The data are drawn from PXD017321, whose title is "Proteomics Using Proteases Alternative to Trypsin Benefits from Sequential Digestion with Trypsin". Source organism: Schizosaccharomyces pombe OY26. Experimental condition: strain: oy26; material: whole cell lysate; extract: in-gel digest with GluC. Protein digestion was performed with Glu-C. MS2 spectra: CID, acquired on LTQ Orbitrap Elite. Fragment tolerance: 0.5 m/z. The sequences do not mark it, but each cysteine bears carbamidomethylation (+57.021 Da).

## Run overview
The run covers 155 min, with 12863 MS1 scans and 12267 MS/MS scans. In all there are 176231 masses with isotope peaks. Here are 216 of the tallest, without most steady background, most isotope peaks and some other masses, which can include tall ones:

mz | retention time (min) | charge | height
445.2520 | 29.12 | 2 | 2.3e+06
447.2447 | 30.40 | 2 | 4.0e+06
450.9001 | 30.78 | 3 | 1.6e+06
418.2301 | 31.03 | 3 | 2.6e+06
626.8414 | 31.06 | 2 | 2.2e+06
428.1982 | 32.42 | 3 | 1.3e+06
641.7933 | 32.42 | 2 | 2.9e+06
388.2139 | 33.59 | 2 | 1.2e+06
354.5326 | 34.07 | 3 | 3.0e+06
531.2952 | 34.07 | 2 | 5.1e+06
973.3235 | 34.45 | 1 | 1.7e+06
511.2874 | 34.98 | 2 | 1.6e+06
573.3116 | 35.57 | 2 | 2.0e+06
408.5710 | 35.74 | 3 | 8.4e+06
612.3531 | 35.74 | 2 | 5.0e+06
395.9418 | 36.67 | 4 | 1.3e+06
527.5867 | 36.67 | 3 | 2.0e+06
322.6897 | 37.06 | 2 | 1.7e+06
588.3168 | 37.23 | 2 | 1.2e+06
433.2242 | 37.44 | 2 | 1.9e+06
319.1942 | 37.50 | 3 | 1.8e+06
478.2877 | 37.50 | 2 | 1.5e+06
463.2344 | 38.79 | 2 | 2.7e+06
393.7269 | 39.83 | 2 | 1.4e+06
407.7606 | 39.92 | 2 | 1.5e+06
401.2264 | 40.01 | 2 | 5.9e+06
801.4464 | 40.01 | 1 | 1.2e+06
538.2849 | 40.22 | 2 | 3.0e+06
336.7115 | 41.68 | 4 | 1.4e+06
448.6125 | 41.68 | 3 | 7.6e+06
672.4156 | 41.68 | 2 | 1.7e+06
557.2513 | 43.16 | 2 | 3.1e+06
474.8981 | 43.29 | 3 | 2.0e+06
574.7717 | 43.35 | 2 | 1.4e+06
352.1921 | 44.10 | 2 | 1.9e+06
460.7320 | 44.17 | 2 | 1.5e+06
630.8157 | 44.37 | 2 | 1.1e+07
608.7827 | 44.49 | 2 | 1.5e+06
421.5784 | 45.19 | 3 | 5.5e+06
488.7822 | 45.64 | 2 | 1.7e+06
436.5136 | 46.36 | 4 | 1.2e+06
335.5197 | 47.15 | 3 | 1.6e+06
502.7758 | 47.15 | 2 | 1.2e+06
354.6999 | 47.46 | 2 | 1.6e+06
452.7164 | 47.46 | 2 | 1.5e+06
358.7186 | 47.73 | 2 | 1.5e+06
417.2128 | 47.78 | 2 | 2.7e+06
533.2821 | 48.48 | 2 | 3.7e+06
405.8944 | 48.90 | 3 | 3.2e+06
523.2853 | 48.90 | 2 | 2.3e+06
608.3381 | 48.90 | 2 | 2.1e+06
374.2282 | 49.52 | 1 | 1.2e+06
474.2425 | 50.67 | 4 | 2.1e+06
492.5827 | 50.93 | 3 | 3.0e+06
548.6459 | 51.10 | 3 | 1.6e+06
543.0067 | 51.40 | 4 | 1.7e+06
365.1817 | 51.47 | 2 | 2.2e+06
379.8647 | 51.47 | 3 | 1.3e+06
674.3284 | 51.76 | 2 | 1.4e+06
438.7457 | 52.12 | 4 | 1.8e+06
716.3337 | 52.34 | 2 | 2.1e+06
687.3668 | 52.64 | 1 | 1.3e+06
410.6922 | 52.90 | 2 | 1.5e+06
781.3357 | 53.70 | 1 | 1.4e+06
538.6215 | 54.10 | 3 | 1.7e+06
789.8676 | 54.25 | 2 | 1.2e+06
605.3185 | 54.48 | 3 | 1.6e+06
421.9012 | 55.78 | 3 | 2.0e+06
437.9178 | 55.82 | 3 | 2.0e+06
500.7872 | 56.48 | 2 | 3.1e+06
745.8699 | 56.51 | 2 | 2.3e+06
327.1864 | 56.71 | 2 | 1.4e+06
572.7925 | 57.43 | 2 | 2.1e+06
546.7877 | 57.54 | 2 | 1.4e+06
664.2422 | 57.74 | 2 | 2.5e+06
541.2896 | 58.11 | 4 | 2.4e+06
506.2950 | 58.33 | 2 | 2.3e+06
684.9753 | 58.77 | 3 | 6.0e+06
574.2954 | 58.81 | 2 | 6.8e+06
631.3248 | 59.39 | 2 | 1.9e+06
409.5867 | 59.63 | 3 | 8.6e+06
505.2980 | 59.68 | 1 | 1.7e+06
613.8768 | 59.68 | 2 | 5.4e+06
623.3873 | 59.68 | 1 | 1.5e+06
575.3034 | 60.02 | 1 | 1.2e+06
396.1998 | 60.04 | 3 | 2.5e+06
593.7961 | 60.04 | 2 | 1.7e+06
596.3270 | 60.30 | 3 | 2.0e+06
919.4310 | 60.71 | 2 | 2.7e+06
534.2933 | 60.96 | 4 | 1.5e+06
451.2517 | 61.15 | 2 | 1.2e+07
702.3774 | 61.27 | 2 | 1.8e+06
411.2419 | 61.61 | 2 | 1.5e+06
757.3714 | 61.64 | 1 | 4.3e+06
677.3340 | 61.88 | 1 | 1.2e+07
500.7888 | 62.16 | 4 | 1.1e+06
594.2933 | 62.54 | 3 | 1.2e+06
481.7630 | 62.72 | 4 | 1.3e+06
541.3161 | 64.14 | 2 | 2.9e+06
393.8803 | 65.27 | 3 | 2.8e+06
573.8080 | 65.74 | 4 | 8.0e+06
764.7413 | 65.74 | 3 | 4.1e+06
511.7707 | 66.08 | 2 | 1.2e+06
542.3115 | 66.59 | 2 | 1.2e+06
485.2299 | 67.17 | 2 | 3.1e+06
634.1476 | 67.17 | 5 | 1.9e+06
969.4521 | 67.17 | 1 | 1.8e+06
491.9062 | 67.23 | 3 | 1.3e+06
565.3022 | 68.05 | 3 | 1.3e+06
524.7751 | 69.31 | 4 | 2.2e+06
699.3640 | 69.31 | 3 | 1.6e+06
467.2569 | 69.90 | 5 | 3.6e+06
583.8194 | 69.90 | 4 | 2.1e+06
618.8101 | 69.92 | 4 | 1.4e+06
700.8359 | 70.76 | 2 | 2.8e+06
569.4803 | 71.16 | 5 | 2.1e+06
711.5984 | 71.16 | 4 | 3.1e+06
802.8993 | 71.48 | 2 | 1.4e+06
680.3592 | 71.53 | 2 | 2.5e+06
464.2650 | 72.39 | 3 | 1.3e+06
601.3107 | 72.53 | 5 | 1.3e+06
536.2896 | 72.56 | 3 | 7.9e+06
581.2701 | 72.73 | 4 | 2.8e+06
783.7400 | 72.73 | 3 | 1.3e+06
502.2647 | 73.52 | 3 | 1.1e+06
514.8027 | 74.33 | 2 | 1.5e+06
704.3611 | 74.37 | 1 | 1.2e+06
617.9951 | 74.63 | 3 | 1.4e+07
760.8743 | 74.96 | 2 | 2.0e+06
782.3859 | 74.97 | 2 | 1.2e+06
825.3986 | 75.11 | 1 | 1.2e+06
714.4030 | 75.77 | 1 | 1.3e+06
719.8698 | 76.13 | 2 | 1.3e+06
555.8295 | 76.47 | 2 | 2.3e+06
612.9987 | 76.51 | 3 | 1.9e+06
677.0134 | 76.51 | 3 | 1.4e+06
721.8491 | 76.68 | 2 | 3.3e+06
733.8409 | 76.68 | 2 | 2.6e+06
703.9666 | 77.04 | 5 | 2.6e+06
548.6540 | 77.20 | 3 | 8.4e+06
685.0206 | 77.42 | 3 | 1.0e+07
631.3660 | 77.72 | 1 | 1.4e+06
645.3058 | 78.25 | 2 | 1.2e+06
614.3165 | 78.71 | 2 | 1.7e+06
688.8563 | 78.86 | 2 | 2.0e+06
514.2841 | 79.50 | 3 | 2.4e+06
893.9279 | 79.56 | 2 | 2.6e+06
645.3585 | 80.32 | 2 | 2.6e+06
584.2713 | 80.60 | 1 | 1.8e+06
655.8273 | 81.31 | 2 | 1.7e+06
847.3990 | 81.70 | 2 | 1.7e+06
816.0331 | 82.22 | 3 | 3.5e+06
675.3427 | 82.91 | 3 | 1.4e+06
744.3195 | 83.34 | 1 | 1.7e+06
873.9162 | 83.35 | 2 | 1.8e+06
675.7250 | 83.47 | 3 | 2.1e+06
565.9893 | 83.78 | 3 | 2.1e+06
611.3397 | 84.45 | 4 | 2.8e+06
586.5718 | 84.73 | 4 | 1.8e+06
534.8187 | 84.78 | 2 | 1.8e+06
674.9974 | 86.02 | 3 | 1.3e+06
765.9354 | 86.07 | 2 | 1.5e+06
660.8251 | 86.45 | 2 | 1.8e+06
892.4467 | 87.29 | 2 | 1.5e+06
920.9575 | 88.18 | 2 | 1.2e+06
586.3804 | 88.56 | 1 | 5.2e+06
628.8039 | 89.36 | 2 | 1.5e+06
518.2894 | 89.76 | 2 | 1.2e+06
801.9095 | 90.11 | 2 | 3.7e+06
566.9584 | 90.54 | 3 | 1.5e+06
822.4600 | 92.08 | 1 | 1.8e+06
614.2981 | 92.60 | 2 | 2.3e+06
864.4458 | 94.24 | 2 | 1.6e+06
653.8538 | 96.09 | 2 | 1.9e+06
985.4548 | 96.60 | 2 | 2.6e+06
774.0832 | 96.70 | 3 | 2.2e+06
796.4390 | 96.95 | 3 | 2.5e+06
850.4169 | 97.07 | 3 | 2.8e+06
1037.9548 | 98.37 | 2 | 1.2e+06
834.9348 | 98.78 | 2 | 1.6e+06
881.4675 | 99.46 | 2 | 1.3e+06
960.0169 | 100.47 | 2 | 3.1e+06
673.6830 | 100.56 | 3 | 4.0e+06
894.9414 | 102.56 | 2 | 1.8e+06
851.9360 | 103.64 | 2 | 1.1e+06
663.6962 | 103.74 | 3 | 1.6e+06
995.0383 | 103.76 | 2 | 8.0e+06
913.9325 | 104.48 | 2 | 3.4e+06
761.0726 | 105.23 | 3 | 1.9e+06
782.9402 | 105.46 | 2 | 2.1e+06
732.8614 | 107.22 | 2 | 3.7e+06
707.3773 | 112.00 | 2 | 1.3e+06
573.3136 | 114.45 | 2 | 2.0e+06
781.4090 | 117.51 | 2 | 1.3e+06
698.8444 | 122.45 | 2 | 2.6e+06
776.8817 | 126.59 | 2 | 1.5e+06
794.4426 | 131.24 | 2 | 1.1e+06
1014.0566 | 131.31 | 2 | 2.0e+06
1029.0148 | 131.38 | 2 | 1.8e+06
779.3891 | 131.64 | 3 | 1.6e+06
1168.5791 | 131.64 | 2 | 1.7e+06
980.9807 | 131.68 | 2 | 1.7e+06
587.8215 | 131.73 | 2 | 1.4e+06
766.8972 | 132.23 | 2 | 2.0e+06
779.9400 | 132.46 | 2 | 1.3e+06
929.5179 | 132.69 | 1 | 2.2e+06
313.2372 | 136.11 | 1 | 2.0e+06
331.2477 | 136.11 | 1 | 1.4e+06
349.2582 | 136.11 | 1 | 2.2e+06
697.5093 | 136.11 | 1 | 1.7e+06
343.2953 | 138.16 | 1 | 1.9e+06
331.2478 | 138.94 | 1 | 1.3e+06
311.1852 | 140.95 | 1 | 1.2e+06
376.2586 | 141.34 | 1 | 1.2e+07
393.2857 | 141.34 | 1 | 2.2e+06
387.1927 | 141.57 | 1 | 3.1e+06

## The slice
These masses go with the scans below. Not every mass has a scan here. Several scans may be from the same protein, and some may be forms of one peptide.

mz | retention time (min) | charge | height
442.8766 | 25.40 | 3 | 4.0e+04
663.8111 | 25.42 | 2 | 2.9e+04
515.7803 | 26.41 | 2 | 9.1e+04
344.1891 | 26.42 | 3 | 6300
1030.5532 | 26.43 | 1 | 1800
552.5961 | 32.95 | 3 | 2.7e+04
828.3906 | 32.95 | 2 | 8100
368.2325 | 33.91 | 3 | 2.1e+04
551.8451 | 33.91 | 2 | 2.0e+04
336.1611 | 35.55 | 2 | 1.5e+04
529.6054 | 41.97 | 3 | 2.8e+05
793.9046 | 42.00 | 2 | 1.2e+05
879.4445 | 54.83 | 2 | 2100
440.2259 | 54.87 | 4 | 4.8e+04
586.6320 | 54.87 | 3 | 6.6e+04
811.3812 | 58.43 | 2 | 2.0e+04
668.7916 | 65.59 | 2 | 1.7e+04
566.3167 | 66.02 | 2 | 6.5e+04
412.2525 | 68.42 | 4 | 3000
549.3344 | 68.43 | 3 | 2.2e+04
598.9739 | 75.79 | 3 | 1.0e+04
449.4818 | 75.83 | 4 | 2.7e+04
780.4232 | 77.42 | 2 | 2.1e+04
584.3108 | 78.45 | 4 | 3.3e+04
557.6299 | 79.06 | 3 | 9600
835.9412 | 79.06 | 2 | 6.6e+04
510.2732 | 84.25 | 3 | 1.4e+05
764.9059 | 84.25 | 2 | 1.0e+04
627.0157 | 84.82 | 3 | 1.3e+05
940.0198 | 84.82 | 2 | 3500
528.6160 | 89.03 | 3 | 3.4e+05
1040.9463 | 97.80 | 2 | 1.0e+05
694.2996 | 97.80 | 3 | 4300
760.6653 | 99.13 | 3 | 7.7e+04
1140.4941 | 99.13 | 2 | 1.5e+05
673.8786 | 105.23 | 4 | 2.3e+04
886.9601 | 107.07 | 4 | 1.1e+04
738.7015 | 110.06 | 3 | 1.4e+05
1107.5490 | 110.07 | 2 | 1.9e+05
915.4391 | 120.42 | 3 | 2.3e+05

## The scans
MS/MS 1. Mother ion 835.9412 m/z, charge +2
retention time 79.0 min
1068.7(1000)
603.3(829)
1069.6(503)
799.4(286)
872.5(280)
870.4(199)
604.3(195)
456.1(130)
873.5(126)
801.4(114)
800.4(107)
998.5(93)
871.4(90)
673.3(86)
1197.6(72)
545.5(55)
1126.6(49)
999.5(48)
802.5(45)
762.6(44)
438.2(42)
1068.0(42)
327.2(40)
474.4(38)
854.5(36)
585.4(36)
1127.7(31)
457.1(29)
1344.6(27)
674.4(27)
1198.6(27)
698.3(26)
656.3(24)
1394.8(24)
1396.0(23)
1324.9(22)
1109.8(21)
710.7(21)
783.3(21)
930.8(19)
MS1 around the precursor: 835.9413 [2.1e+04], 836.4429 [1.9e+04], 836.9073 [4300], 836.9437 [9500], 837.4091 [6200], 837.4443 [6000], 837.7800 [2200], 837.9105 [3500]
Peak identities: [(1068.7, "b11"), (603.3, "y6"), (1069.6, "b11 13C"), (799.4, "y8"), (872.5, "b9"), (870.4, "y9"), (604.3, "y6 13C"), (456.1, "b5-H2O"), (873.5, "b9 13C"), (801.4, "b8"), (800.4, "y8 13C"), (998.5, "y10"), (871.4, "y9 13C"), (673.3, "b7"), (1197.6, "y12"), (1126.6, "y11"), (999.5, "y10 13C"), (802.5, "b8 13C"), (327.2, "b4"), (474.4, "b5"), (854.5, "b9-H2O"), (585.4, "y6-H2O"), (1127.7, "y11 13C"), (457.1, "b5-H2O 13C"), (1344.6, "y13"), (674.4, "b7 13C"), (1198.6, "y12 13C"), (656.3, "b7-NH3"), (1394.8, "b15"), (783.3, "b8-H2O")]
Proposed sequence: ALAAFAQKAPVPSAAEE, probability 99%
Source protein: Rpb7-binding protein seb1 (seb1, Q9UTE3)

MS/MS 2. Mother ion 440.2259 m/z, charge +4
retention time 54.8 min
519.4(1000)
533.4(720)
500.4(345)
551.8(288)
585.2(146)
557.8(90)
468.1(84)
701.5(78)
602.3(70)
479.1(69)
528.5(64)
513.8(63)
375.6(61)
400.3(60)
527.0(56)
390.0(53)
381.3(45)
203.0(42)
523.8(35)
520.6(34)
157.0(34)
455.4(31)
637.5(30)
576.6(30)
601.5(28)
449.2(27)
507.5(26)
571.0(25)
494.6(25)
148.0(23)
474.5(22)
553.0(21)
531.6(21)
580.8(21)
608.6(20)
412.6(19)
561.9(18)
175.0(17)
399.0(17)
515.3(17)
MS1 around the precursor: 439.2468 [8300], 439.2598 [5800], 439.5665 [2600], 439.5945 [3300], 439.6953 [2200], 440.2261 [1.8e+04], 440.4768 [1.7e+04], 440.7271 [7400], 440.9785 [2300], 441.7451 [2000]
Peak identities: [(519.4, "y14+++"), (500.4, "y13+++"), (551.8, "y15-H2O+++"), (557.8, "y15+++"), (468.1, "y12+++ or b6-NH3"), (701.5, "y12++"), (203.0, "b2"), (523.8, "y8++"), (637.5, "y10++"), (148.0, "y1")]
Proposed sequence: SDGPGANLVKKDWKNE, probability 99%
Source protein: ATP-dependent RNA helicase dbp2 (dbp2, P24782)

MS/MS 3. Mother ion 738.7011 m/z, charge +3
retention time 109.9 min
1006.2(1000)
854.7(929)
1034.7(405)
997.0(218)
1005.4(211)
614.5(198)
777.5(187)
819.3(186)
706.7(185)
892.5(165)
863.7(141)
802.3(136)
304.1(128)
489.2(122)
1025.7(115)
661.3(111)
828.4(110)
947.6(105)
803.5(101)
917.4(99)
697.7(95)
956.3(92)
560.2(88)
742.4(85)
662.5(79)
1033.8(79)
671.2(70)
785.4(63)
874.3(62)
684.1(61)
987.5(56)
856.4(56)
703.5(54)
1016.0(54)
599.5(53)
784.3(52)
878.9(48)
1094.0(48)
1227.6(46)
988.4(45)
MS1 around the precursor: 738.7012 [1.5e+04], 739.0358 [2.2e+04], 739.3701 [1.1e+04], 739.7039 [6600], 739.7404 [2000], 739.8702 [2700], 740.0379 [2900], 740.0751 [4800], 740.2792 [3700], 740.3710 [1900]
Peak identities: [(854.7, "b19-H2O++"), (997.0, "b22-H2O++ or b22-NH3++"), (1005.4, "b22++"), (614.5, "b13++"), (777.5, "b17++"), (706.7, "b15++"), (863.7, "b19++"), (802.3, "b9"), (304.1, "y3"), (489.2, "y5"), (661.3, "y7"), (828.4, "b18++"), (917.4, "b10"), (956.3, "b21++"), (560.2, "y6"), (874.3, "y10"), (987.5, "y11"), (856.4, "y10-H2O"), (703.5, "b8"), (784.3, "b9-H2O"), (1227.6, "b13"), (988.4, "y11 13C")]
Proposed sequence: ITDSAAGSVDPNVLAAATAGQVGE, probability 90%
Source protein: Small ribosomal subunit protein uS2A (rps001, Q9Y7L8)

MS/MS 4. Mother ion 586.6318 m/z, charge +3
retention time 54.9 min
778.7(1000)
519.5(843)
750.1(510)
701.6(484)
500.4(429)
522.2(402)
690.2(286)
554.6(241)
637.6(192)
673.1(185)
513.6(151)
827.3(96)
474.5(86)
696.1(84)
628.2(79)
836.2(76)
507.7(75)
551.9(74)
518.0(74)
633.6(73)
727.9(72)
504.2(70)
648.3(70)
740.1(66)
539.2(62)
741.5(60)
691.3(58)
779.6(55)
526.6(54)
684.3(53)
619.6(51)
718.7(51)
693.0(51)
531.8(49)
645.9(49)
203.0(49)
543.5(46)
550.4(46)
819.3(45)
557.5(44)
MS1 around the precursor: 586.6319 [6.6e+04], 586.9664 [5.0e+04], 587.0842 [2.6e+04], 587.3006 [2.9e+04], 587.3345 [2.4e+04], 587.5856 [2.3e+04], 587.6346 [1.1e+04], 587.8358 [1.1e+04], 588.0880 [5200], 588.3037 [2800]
The same neutral mass as scan 2, in a different charge state and at about the same time. Shared peaks include that scan's b2, y10++, y12++, y13+++ and y14+++.
Peak identities: [(778.7, "y14++"), (519.5, "y14+++"), (750.1, "y13++"), (701.6, "y12++"), (500.4, "y13+++"), (637.6, "y10++"), (673.1, "y11++"), (513.6, "y14-H2O+++ or y14-NH3+++"), (827.3, "y15-H2O++ or y15-NH3++"), (474.5, "y7++"), (836.2, "y15++"), (203.0, "b2"), (819.3, "y6")]
Proposed sequence: SDGPGANLVKKDWKNE, probability 99%
Source protein: ATP-dependent RNA helicase dbp2 (dbp2, P24782)

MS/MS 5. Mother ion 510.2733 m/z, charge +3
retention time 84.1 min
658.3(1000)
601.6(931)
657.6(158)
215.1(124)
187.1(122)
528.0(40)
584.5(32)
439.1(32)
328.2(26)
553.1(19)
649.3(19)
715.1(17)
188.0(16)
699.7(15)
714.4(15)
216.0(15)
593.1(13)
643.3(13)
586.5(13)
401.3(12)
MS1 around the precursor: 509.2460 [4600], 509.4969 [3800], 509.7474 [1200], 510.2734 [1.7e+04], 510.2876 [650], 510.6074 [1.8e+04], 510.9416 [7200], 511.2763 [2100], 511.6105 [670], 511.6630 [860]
Peak identities: [(658.3, "y10++"), (601.6, "y9++"), (215.1, "b2"), (187.1, "a2"), (328.2, "b3")]
Proposed sequence: TLIPFQKDFYKE, probability 99%
Source protein: ATP-dependent RNA helicase dbp2 (dbp2, P24782)

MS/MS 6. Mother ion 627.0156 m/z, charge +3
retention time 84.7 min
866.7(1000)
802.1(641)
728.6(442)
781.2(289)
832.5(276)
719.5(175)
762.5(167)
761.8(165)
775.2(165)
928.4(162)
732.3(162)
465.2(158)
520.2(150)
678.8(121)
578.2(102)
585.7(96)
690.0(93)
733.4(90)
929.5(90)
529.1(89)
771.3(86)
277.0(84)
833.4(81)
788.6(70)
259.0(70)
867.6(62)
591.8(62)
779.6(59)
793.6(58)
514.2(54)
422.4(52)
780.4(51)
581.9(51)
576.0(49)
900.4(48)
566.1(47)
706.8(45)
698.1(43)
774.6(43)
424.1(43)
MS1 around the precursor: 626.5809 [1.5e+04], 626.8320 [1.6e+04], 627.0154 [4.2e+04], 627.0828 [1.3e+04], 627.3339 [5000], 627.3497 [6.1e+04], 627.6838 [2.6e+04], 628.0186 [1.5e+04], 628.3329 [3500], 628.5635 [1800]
Peak identities: [(866.7, "b16++"), (802.1, "b15++"), (728.6, "b14++"), (832.5, "b8"), (719.5, "b14-H2O++"), (465.2, "b9++"), (520.2, "b10-H2O++"), (578.2, "b16+++ or b11++"), (277.0, "y2"), (833.4, "b8 13C"), (259.0, "y2-H2O"), (706.8, "y13-H2O++"), (424.1, "y3")]
Proposed sequence: IVVHGLNVPKPVTTFEE, probability 99%
Source protein: ATP-dependent RNA helicase dbp2 (dbp2, P24782)

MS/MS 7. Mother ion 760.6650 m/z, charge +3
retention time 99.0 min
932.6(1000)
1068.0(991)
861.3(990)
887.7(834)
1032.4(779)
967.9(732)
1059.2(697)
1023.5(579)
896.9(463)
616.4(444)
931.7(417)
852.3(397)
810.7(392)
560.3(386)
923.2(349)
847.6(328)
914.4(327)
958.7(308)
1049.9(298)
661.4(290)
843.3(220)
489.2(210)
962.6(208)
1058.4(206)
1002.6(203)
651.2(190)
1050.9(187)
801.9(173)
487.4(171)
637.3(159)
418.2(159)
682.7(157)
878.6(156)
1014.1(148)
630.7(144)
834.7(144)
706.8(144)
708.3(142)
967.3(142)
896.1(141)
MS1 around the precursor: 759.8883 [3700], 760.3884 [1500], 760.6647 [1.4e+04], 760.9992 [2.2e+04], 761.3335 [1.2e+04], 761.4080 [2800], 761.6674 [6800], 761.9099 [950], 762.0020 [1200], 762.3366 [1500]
Peak identities: [(861.3, "b17++"), (887.7, "b18-H2O++"), (1032.4, "b21++"), (967.9, "b20++"), (616.4, "b13++"), (931.7, "b10"), (852.3, "b17-H2O++"), (810.7, "b16++"), (560.3, "y6"), (923.2, "b19-H2O++"), (847.6, "y8"), (958.7, "b20-H2O++"), (661.4, "y7"), (489.2, "y5"), (962.6, "y9"), (1002.6, "b11"), (651.2, "b14-H2O++"), (487.4, "b5"), (418.2, "y4")]
Proposed sequence: GAGDWNTTGAAQTSDWTAAAEAQ, probability 90%
Source protein: Small ribosomal subunit protein uS2A (rps001, Q9Y7L8)

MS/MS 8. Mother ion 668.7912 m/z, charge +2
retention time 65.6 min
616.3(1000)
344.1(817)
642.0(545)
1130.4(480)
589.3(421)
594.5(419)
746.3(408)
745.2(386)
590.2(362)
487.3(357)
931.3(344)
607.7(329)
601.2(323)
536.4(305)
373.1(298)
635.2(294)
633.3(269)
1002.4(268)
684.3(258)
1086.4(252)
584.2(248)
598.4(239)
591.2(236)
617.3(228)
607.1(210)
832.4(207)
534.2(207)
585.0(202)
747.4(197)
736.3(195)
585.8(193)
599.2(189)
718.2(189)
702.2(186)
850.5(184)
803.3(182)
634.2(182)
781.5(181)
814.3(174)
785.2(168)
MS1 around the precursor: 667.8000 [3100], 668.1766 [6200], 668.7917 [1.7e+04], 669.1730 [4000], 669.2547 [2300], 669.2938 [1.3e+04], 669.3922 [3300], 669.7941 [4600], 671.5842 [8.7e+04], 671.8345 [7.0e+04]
Compared with scan 7, this peptide measures about 943.41 Da lighter. The peaks in common include that scan's b5, b10 and b11.
Peak identities: [(1130.4, "b12"), (487.3, "b5"), (931.3, "b10"), (601.2, "b6"), (635.2, "y7"), (1002.4, "b11"), (684.3, "b7-H2O"), (584.2, "b6-NH3"), (534.2, "y6"), (736.3, "y8"), (702.2, "b7"), (803.3, "b8"), (785.2, "b8-H2O")]
Proposed sequence: GAGDWNTTGAAQTS, probability 99%
Source protein: Small ribosomal subunit protein uS2A (rps001, Q9Y7L8)

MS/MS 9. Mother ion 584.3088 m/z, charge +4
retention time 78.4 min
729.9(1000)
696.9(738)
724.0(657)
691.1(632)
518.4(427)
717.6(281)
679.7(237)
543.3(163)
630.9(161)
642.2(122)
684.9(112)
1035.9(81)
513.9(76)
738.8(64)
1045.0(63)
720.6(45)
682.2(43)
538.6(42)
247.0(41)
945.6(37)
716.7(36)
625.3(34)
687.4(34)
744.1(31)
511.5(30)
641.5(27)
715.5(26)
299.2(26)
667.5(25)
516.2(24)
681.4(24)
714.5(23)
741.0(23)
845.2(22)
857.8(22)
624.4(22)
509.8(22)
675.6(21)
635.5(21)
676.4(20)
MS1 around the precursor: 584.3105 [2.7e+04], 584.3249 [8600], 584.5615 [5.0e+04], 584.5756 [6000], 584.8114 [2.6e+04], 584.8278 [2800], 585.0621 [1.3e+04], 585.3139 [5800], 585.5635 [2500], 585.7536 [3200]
Peak identities: no ion series assigned
Proposed sequence: unknown

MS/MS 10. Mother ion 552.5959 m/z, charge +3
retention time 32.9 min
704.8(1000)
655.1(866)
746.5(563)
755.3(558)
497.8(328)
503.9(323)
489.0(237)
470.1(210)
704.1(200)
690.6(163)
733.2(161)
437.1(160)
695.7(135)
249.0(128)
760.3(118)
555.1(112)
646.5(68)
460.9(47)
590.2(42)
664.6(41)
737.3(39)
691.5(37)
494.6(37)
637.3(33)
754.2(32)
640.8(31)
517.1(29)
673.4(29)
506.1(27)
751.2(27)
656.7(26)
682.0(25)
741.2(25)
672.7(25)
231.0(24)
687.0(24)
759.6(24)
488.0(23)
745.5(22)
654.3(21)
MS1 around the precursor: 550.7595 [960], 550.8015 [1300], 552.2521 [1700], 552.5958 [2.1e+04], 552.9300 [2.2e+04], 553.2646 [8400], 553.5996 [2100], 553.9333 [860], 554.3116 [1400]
Peak identities: [(704.8, "b12++"), (655.1, "b11++"), (755.3, "b13++"), (503.9, "b13+++"), (470.1, "b12+++"), (733.2, "b6-NH3"), (437.1, "b11+++"), (695.7, "y12++ or b12-H2O++"), (249.0, "y2"), (760.3, "y13++"), (555.1, "b9++")]
Proposed sequence: HENVRNRSDAEVTE, probability 99%
Source protein: ATP-dependent RNA helicase dbp2 (dbp2, P24782)

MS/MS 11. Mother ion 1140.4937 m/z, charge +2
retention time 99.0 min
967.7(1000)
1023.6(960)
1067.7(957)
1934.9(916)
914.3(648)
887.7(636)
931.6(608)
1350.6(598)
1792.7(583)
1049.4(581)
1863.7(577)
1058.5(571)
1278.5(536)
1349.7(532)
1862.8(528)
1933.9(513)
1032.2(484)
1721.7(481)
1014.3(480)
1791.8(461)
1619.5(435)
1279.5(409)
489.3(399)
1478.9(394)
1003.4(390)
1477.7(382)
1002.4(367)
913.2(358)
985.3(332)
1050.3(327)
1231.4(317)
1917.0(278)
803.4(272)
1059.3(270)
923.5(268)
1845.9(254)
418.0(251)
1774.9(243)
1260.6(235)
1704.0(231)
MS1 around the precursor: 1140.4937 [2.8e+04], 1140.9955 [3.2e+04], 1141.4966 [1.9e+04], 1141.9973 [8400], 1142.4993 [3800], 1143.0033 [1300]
Relative to scan 8, this peptide measures about 943.40 Da heavier. The peaks in common include scan 8's b8 and b11. Moved by the same mass: that scan's y6 to 1477.7 (y15 here).
Peak identities: [(1792.7, "b18 13C"), (1049.4, "y10"), (1863.7, "b19 13C"), (1278.5, "y12"), (1349.7, "y13"), (1862.8, "b19"), (1933.9, "b20"), (1791.8, "b18"), (1279.5, "y12 13C"), (489.3, "y5"), (1478.9, "y15 13C"), (1477.7, "y15"), (1002.4, "b11"), (1050.3, "y10 13C"), (1231.4, "b13"), (803.4, "b8"), (1845.9, "b19-NH3"), (1774.9, "b18-NH3"), (1260.6, "y12-H2O")]
Proposed sequence: GAGDWNTTGAAQTSDWTAAAEAQ, probability 90%
Source protein: Small ribosomal subunit protein uS2A (rps001, Q9Y7L8)

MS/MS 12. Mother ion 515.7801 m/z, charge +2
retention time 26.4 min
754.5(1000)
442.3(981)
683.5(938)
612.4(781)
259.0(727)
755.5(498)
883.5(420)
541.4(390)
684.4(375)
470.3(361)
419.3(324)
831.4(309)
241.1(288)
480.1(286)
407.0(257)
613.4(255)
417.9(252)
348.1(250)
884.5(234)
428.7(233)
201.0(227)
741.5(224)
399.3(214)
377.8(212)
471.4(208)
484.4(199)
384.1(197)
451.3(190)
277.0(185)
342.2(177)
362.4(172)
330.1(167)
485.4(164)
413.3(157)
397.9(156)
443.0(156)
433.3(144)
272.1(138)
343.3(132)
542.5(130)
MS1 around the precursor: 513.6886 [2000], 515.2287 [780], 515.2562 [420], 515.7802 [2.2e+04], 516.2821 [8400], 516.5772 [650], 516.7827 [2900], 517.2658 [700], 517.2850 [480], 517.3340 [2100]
Peak identities: [(754.5, "b9"), (442.3, "b10++ or a5"), (683.5, "b8"), (612.4, "b7"), (755.5, "b9 13C"), (883.5, "b10"), (541.4, "b6"), (684.4, "b8 13C"), (470.3, "b5"), (419.3, "y4"), (831.4, "y9"), (613.4, "b7 13C"), (348.1, "y3"), (884.5, "b10 13C"), (399.3, "b4"), (377.8, "b9++"), (277.0, "y2"), (330.1, "y3-H2O"), (542.5, "b6 13C")]
Proposed sequence: AKKAAAAAAEE, probability 99%
Source protein: Small ribosomal subunit protein uS2A (rps001, Q9Y7L8)

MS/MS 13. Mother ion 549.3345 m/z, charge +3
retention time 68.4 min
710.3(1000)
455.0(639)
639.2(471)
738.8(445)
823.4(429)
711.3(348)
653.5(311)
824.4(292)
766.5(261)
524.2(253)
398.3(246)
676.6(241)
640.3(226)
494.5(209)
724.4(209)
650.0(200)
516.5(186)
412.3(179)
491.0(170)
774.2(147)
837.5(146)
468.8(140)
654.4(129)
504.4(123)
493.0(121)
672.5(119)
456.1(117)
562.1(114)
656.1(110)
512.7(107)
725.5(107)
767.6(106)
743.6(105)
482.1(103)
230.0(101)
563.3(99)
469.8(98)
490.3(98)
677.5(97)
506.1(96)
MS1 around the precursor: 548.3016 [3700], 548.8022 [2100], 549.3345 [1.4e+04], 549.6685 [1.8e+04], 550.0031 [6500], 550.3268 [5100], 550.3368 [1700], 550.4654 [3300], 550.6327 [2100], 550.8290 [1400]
Peak identities: [(710.3, "y6"), (455.0, "y12+++"), (639.2, "y5"), (738.8, "y13++"), (823.4, "y7 or b8"), (711.3, "y6 13C"), (524.2, "y4"), (676.6, "b13++"), (640.3, "y5 13C"), (774.2, "y14++"), (468.8, "y8++ or b9++"), (504.4, "b10++"), (562.1, "b11++"), (506.1, "y4-H2O")]
Proposed sequence: VALKKGIIIADTKFE, probability 99%
Source protein: Phosphoribosylaminoimidazole-succinocarboxamide synthase (ade7, Q9UUB4)

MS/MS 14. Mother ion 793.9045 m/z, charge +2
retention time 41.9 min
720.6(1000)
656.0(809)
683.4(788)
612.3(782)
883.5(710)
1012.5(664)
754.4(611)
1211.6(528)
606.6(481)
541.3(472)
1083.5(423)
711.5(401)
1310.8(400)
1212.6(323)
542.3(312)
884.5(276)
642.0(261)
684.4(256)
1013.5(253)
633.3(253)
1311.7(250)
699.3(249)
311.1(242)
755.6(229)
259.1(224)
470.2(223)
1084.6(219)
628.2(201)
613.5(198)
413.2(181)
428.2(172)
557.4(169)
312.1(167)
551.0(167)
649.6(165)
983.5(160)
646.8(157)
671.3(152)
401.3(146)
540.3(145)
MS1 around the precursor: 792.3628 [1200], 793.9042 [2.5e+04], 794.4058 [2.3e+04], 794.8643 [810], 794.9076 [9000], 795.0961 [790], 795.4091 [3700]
Against scan 12, this peptide measures about 556.25 Da heavier. Shared peaks include scan 12's b5, b6, b7, b8, b9 and b10. Moved by the same mass, divided by the ion's charge: scan 12's b9++ to 656.0 (b14++ here).
Peak identities: [(720.6, "b15++"), (656.0, "b14++"), (683.4, "b8"), (612.3, "b7"), (883.5, "b10"), (1012.5, "b11"), (754.4, "b9"), (1211.6, "b13"), (541.3, "b6"), (1083.5, "b12"), (1310.8, "b14"), (1212.6, "b13 13C"), (884.5, "b10 13C"), (684.4, "b8 13C"), (1013.5, "b11 13C"), (1311.7, "b14 13C"), (311.1, "b3-NH3"), (755.6, "b9 13C"), (259.1, "y2-H2O"), (470.2, "b5"), (1084.6, "b12 13C"), (613.5, "b7 13C")]
Proposed sequence: AKKAAAAAAEEAQVEE, probability 99%
Source protein: Small ribosomal subunit protein uS2A (rps001, Q9Y7L8)

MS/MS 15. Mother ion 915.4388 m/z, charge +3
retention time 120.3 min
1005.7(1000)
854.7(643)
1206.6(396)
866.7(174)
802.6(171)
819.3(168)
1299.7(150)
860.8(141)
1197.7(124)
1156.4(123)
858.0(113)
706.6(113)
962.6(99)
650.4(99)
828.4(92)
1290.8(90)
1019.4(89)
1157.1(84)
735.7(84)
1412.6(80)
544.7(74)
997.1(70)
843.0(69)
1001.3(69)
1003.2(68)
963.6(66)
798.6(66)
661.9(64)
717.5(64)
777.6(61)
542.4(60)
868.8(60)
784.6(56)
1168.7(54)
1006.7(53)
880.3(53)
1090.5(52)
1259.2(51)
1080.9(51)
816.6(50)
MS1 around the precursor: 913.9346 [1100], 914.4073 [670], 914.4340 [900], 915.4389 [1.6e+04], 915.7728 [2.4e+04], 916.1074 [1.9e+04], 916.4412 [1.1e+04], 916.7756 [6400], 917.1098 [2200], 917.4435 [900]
Relative to scan 3, the neutral mass is about 530.21 Da heavier. The peaks in common include that scan's b9, b15++, b17++, b18++ and b22++. Moved by the same mass: that scan's y5 to 1019.4 (y9 here), y6 to 1090.5 (y10 here).
Peak identities: [(1005.7, "b22++"), (854.7, "b19-H2O++"), (802.6, "b9"), (819.3, "b18-H2O++"), (706.6, "b15++"), (962.6, "y8"), (828.4, "b18++"), (1019.4, "y9"), (735.7, "y6"), (963.6, "y8 13C"), (717.5, "y6-H2O"), (777.6, "b17++"), (784.6, "b9-H2O"), (1090.5, "y10"), (816.6, "y7-H2O")]
Proposed sequence: ITDSAAGSVDPNVLAAATAGQVGENTWE, probability 60%
Source protein: Small ribosomal subunit protein uS2A (rps001, Q9Y7L8), if the peptide is right

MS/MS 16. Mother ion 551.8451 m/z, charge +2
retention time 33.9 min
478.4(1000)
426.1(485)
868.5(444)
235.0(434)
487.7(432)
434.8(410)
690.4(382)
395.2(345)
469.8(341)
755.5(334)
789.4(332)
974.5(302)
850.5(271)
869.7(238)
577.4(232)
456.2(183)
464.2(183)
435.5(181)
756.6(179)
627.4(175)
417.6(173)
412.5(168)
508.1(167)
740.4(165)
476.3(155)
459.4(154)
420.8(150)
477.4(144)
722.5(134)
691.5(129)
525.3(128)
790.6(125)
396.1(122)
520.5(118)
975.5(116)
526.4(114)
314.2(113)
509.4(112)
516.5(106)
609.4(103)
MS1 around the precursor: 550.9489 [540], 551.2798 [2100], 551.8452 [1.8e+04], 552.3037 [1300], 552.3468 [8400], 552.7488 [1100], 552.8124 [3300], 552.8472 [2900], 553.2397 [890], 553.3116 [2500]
Peak identities: [(478.4, "b9++"), (868.5, "b8"), (235.0, "y2"), (487.7, "y9++"), (434.8, "b8++"), (690.4, "y6"), (395.2, "b4-H2O or y7++"), (755.5, "b7"), (789.4, "y7"), (974.5, "y9"), (850.5, "b8-H2O"), (577.4, "y5"), (756.6, "b7 13C"), (627.4, "b6"), (476.3, "y4"), (459.4, "y8++"), (691.5, "y6 13C"), (975.5, "y9 13C"), (526.4, "b5"), (314.2, "b3"), (609.4, "b6-H2O")]
Proposed sequence: KGKVLTKISE, probability 99%
Source protein: Phosphoribosylaminoimidazole-succinocarboxamide synthase (ade7, Q9UUB4)

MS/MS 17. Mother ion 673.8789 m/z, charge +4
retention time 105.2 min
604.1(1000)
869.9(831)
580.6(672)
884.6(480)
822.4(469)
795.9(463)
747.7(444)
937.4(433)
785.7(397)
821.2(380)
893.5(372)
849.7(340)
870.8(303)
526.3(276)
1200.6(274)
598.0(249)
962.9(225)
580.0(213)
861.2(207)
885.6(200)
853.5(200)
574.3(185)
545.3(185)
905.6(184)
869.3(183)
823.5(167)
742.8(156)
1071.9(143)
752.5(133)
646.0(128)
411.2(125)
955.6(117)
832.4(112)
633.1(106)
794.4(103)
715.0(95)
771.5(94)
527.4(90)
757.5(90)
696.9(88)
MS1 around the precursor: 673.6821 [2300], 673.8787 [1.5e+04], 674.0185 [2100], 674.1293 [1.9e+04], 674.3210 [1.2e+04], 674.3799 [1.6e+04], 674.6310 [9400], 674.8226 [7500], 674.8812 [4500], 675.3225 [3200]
Peak identities: [(604.1, "y16+++"), (869.9, "y15++"), (884.6, "b8"), (747.7, "y13++"), (821.2, "y14++"), (962.9, "y17++"), (885.6, "b8 13C"), (742.8, "y20+++"), (752.5, "b7-NH3"), (955.6, "b9"), (633.1, "y11++"), (794.4, "y6"), (715.0, "b13++"), (771.5, "b14++"), (696.9, "y12++")]
Proposed sequence: [+42.0106]-ALLKTSLDAPFTKIATGKVRDLYE, probability 99%
Source protein: Phosphoribosylaminoimidazole-succinocarboxamide synthase (ade7, Q9UUB4)

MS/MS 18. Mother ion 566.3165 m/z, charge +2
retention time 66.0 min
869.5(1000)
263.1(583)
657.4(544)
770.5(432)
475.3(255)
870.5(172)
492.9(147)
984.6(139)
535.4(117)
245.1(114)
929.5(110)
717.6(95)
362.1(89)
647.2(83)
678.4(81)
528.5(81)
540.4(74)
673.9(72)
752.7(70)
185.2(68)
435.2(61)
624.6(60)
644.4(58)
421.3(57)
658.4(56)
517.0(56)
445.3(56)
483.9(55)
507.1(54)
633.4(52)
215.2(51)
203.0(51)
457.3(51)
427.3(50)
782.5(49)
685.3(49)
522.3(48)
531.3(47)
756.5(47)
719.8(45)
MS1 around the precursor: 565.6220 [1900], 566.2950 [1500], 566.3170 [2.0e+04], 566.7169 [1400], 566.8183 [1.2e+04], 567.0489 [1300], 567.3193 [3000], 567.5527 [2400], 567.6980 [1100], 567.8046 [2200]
Peak identities: [(869.5, "b8"), (263.1, "y2"), (657.4, "b6"), (770.5, "b7"), (475.3, "y4"), (870.5, "b8 13C"), (492.9, "b9++"), (984.6, "b9"), (245.1, "y2-H2O"), (929.5, "y8"), (362.1, "y3"), (540.4, "b5-H2O"), (185.2, "b2-H2O"), (435.2, "b8++"), (658.4, "b6 13C"), (445.3, "b4"), (203.0, "b2"), (457.3, "y4-H2O"), (427.3, "b4-H2O")]
Proposed sequence: TTNKIVLVDE, probability 99%
Source protein: Phosphoribosylaminoimidazole-succinocarboxamide synthase (ade7, Q9UUB4)

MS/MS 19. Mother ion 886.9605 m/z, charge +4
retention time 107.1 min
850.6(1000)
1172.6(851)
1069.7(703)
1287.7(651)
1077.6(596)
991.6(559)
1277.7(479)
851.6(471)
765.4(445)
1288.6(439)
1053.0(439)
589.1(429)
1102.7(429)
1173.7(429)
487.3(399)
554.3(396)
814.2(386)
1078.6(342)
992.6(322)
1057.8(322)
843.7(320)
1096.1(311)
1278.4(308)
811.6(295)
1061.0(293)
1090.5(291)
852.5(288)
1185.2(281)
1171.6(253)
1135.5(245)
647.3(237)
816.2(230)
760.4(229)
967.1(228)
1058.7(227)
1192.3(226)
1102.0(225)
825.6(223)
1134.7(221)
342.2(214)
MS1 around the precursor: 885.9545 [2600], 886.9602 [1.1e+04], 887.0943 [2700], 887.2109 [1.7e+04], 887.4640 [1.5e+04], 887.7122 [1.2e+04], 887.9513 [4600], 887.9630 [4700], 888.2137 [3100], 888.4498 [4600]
Peak identities: [(991.6, "b9"), (1277.7, "b12 or y23++"), (765.4, "b7"), (589.1, "b11++"), (554.3, "b5"), (814.2, "y22+++"), (992.6, "b9 13C"), (1057.8, "b29+++ or y9"), (1185.2, "y21++"), (1171.6, "y10"), (647.3, "y6"), (760.4, "y7"), (967.1, "b26+++"), (1102.0, "y30+++"), (1134.7, "y20++")]
Proposed sequence: [+42.0106]-AQVGRPNILNATDEDIKQLLAANCHIGSKNLE, probability 90%
Source protein: Small ribosomal subunit protein uS2A (rps001, Q9Y7L8)

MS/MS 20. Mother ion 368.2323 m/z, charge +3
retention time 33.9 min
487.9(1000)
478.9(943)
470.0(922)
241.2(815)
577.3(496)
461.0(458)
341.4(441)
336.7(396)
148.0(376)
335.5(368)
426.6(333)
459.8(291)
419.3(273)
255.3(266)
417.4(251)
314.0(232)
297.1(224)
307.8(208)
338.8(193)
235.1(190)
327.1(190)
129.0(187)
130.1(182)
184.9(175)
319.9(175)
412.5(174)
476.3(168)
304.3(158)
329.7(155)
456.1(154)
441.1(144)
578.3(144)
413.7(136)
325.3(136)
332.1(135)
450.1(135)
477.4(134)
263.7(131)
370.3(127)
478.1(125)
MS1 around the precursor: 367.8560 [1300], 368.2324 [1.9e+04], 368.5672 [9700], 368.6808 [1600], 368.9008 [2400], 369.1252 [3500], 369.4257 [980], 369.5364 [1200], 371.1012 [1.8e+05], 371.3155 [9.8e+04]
Same neutral mass as scan 16, at another charge and at about the same time. Recurring here: scan 16's y2, y4, y5 and y9++.
Peak identities: [(487.9, "y9++"), (577.3, "y5"), (148.0, "y1"), (314.0, "b3 or b6++"), (297.1, "b3-NH3"), (235.1, "y2"), (476.3, "y4"), (578.3, "y5 13C"), (263.7, "b5++")]
Proposed sequence: KGKVLTKISE, probability 99%
Source protein: Phosphoribosylaminoimidazole-succinocarboxamide synthase (ade7, Q9UUB4)

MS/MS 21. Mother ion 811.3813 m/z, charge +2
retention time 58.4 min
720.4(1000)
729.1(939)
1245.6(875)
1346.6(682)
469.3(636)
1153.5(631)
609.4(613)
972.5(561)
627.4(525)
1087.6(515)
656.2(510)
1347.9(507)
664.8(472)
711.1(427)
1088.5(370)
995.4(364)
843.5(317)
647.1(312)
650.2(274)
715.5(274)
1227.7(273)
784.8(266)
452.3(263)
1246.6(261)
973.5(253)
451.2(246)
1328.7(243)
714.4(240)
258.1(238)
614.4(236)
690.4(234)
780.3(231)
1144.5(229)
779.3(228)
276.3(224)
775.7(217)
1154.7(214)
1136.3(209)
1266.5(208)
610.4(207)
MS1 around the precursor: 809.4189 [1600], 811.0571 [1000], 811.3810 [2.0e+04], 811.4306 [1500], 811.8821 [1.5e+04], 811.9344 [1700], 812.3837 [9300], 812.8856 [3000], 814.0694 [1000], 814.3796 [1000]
Peak identities: [(1245.6, "b12"), (1346.6, "b13"), (469.3, "b4"), (1153.5, "y11"), (609.4, "b6-H2O"), (972.5, "b9"), (627.4, "b6"), (1087.6, "b10"), (1088.5, "b10 13C"), (995.4, "y9"), (843.5, "b8"), (650.2, "y6"), (1227.7, "b12-H2O"), (452.3, "b4-NH3"), (1246.6, "b12 13C"), (973.5, "b9 13C"), (451.2, "b4-H2O"), (1328.7, "b13-H2O"), (714.4, "b7"), (258.1, "y2-H2O"), (1144.5, "b11"), (779.3, "y7"), (276.3, "y2"), (1154.7, "y11 13C"), (1266.5, "y12")]
Proposed sequence: KNLLGTSEEDGTTQE, probability 99%
Source protein: Uncharacterized heme-binding protein C330.03c (SPCC330.03c, O74875)

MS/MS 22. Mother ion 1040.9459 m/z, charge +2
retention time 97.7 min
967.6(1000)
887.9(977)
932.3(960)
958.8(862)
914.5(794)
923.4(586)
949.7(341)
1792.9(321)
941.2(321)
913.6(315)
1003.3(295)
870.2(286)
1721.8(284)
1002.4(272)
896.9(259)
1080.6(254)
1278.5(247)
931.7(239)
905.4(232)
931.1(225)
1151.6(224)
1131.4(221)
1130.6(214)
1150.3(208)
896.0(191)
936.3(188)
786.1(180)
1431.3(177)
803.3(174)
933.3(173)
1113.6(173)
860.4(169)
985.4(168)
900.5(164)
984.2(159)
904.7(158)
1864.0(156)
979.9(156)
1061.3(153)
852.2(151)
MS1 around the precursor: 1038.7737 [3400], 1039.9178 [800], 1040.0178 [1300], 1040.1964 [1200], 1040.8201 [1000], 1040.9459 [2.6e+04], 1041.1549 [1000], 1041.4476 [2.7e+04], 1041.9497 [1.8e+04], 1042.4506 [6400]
Against scan 11, the neutral mass is about 199.10 Da lighter. Shared peaks include that scan's b8 and b11. Shifted by that mass: that scan's y13 to 1150.3 (y11 here), y15 to 1278.5 (y13 here).
Peak identities: [(1002.4, "b11"), (1278.5, "y13"), (1130.6, "b12"), (1150.3, "y11"), (786.1, "b8-NH3"), (803.3, "b8"), (860.4, "b9"), (985.4, "b11-NH3"), (1061.3, "y10-H2O")]
Proposed sequence: GAGDWNTTGAAQTSDWTAAAE, probability 90%
Source protein: Small ribosomal subunit protein uS2A (rps001, Q9Y7L8)

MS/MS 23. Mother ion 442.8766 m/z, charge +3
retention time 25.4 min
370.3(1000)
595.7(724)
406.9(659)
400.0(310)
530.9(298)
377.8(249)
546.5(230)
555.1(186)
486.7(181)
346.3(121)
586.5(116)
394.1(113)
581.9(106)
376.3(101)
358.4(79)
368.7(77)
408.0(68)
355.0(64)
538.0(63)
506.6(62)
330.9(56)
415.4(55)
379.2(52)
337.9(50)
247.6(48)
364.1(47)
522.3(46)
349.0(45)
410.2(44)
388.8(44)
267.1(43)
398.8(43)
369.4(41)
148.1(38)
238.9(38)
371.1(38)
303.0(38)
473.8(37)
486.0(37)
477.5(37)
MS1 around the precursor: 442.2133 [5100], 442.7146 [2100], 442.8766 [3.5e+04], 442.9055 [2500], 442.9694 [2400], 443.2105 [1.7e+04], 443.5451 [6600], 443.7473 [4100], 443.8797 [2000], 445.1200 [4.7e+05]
Against scan 10, the neutral mass is about 329.16 Da lighter. The peaks in common include that scan's b9++. Shifted by that mass, divided by the ion's charge: that scan's b13+++ to 394.1 (b10+++ here), y13++ to 595.7 (y10++ here).
Peak identities: [(370.3, "b9+++"), (595.7, "y10++"), (530.9, "y9++"), (555.1, "b9++"), (346.3, "y6++"), (586.5, "y10-H2O++"), (394.1, "b10+++"), (267.1, "b2"), (148.1, "y1"), (473.8, "y8++")]
Proposed sequence: HENVRNRSDAE, probability 95%
Source protein: ATP-dependent RNA helicase dbp2 (dbp2, P24782)

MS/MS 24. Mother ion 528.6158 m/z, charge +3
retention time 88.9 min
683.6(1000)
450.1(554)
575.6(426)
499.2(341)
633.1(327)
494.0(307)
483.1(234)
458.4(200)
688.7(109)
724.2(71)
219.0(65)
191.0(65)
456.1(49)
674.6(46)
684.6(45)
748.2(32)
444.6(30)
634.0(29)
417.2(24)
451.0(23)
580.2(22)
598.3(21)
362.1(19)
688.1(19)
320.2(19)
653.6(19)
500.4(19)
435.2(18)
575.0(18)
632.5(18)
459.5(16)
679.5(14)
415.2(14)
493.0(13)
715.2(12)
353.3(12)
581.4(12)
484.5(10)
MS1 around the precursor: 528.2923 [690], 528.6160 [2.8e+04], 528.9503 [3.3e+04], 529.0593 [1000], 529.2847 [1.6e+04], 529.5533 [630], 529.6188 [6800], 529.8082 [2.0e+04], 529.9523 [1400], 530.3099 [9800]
Peak identities: no ion series assigned
Proposed sequence: no reliable match

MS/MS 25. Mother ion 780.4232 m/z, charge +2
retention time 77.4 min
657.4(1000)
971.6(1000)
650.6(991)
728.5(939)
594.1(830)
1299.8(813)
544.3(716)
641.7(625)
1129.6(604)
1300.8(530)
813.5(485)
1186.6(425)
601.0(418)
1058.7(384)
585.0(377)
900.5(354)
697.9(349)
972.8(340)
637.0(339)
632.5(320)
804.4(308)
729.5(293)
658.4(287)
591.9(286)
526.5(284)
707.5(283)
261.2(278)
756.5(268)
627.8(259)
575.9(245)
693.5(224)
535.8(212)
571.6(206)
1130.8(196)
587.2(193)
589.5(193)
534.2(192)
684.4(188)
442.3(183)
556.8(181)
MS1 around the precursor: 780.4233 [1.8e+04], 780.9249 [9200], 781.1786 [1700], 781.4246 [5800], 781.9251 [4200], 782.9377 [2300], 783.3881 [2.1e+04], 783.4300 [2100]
Peak identities: [(657.4, "b6"), (971.6, "b10"), (650.6, "b14++"), (594.1, "b13++"), (1299.8, "b14"), (544.3, "b5"), (1129.6, "b12"), (1300.8, "b14 13C"), (813.5, "b8"), (1186.6, "b13"), (1058.7, "b11"), (900.5, "b9"), (804.4, "y9"), (658.4, "b6 13C"), (526.5, "b5-H2O"), (261.2, "y2"), (756.5, "b7"), (1130.8, "b12 13C"), (587.2, "y12++"), (589.5, "y6")]
Proposed sequence: SQTARIVGSASAGILE, probability 99%
Source protein: Uncharacterized mitochondrial carrier C1682.09c (SPCC1682.09c, O74439)

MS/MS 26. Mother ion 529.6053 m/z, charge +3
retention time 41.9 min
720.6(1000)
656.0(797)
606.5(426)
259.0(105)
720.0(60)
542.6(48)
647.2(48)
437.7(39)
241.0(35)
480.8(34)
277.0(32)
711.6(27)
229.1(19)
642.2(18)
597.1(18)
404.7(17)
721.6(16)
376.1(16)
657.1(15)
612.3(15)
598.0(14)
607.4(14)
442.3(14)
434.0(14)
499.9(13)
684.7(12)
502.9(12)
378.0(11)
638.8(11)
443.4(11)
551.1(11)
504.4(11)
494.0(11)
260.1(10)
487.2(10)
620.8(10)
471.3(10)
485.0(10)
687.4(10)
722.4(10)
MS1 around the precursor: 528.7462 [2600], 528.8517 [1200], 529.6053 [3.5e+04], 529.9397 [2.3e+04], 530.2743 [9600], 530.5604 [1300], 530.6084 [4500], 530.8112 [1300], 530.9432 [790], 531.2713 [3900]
Peak identities: [(720.6, "b15++"), (656.0, "b14++"), (606.5, "b13++"), (259.0, "y2-H2O"), (542.6, "b12++"), (437.7, "b14+++"), (480.8, "b15+++"), (277.0, "y2"), (711.6, "b15-H2O++")]
Proposed sequence: AKKAAAAAAEEAQVEE, probability 90%
Source protein: Small ribosomal subunit protein uS2A (rps001, Q9Y7L8)

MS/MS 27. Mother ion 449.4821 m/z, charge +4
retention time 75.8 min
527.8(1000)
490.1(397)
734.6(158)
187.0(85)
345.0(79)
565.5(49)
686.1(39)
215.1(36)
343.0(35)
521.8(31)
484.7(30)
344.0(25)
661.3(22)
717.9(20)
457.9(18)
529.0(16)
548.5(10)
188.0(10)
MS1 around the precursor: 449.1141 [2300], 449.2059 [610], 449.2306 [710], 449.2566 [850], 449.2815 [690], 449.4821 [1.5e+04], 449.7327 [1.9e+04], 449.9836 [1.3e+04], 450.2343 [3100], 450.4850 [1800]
Peak identities: [(527.8, "y12+++"), (490.1, "y11+++"), (734.6, "y11++"), (187.0, "a2"), (565.5, "y13+++"), (686.1, "y10++"), (215.1, "b2")]
Proposed sequence: TLIPFQKDFYKEHE, probability 90%
Source protein: ATP-dependent RNA helicase dbp2 (dbp2, P24782)

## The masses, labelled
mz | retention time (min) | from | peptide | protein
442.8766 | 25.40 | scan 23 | HENVRNRSDAE | dbp2
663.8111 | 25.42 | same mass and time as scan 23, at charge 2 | HENVRNRSDAE | dbp2
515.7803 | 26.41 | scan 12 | AKKAAAAAAEE | rps001
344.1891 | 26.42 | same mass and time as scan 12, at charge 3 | AKKAAAAAAEE | rps001
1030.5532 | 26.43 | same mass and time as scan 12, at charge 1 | AKKAAAAAAEE | rps001
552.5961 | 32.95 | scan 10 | HENVRNRSDAEVTE | dbp2
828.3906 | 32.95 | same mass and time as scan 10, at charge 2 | HENVRNRSDAEVTE | dbp2
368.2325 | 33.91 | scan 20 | KGKVLTKISE | ade7
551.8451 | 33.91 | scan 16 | KGKVLTKISE | ade7
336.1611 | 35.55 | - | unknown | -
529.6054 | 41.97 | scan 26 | AKKAAAAAAEEAQVEE | rps001
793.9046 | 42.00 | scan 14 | AKKAAAAAAEEAQVEE | rps001
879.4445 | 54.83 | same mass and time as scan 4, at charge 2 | SDGPGANLVKKDWKNE | dbp2
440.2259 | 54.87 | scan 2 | SDGPGANLVKKDWKNE | dbp2
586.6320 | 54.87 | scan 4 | SDGPGANLVKKDWKNE | dbp2
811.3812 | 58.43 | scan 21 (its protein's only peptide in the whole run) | KNLLGTSEEDGTTQE | SPCC330.03c (rests on one peptide)
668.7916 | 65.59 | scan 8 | GAGDWNTTGAAQTS | rps001
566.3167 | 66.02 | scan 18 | TTNKIVLVDE | ade7
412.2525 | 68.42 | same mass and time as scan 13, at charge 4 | VALKKGIIIADTKFE | ade7
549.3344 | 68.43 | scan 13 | VALKKGIIIADTKFE | ade7
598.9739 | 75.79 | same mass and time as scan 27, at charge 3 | TLIPFQKDFYKEHE | dbp2
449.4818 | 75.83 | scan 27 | TLIPFQKDFYKEHE | dbp2
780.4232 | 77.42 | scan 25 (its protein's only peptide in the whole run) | SQTARIVGSASAGILE | SPCC1682.09c (rests on one peptide)
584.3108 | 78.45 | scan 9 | unknown | -
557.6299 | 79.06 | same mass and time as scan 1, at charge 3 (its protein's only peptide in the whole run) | ALAAFAQKAPVPSAAEE | seb1 (rests on one peptide)
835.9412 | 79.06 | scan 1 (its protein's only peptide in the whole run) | ALAAFAQKAPVPSAAEE | seb1 (rests on one peptide)
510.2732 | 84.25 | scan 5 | TLIPFQKDFYKE | dbp2
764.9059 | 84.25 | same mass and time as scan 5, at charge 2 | TLIPFQKDFYKE | dbp2
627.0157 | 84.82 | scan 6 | IVVHGLNVPKPVTTFEE | dbp2
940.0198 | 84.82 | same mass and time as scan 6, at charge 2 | IVVHGLNVPKPVTTFEE | dbp2
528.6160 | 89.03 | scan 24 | unknown | -
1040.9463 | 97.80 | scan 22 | GAGDWNTTGAAQTSDWTAAAE | rps001
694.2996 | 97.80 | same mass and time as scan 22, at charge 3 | GAGDWNTTGAAQTSDWTAAAE | rps001
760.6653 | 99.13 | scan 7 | GAGDWNTTGAAQTSDWTAAAEAQ | rps001
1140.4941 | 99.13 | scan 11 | GAGDWNTTGAAQTSDWTAAAEAQ | rps001
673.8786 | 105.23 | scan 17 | [+42.0106]-ALLKTSLDAPFTKIATGKVRDLYE | ade7
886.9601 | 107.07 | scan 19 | [+42.0106]-AQVGRPNILNATDEDIKQLLAANCHIGSKNLE | rps001
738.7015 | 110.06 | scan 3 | ITDSAAGSVDPNVLAAATAGQVGE | rps001
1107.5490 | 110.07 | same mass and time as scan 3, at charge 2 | ITDSAAGSVDPNVLAAATAGQVGE | rps001
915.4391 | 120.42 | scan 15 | ITDSAAGSVDPNVLAAATAGQVGENTWE (uncertain) | rps001, if the peptide is right

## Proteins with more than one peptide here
- Scans 2, 4, 5, 6, 10, 23 and 27: 6 peptides of ATP-dependent RNA helicase dbp2 (dbp2, P24782). These scans cover residues 62-103 and 110-126 of its 550 residues.
- Scans 3, 7, 8, 11, 12, 14, 19, 22 and 26: 7 peptides of Small ribosomal subunit protein uS2A (rps001, Q9Y7L8). These scans cover residues 2-33, 218-233, 242-265 and 270-292 of its 292 residues. Scan 15 may belong here too.
- Scans 13, 16, 17, 18 and 20: 4 peptides of Phosphoribosylaminoimidazole-succinocarboxamide synthase (ade7, Q9UUB4). These scans cover residues 2-25, 55-64, 198-212 and 218-227 of its 299 residues.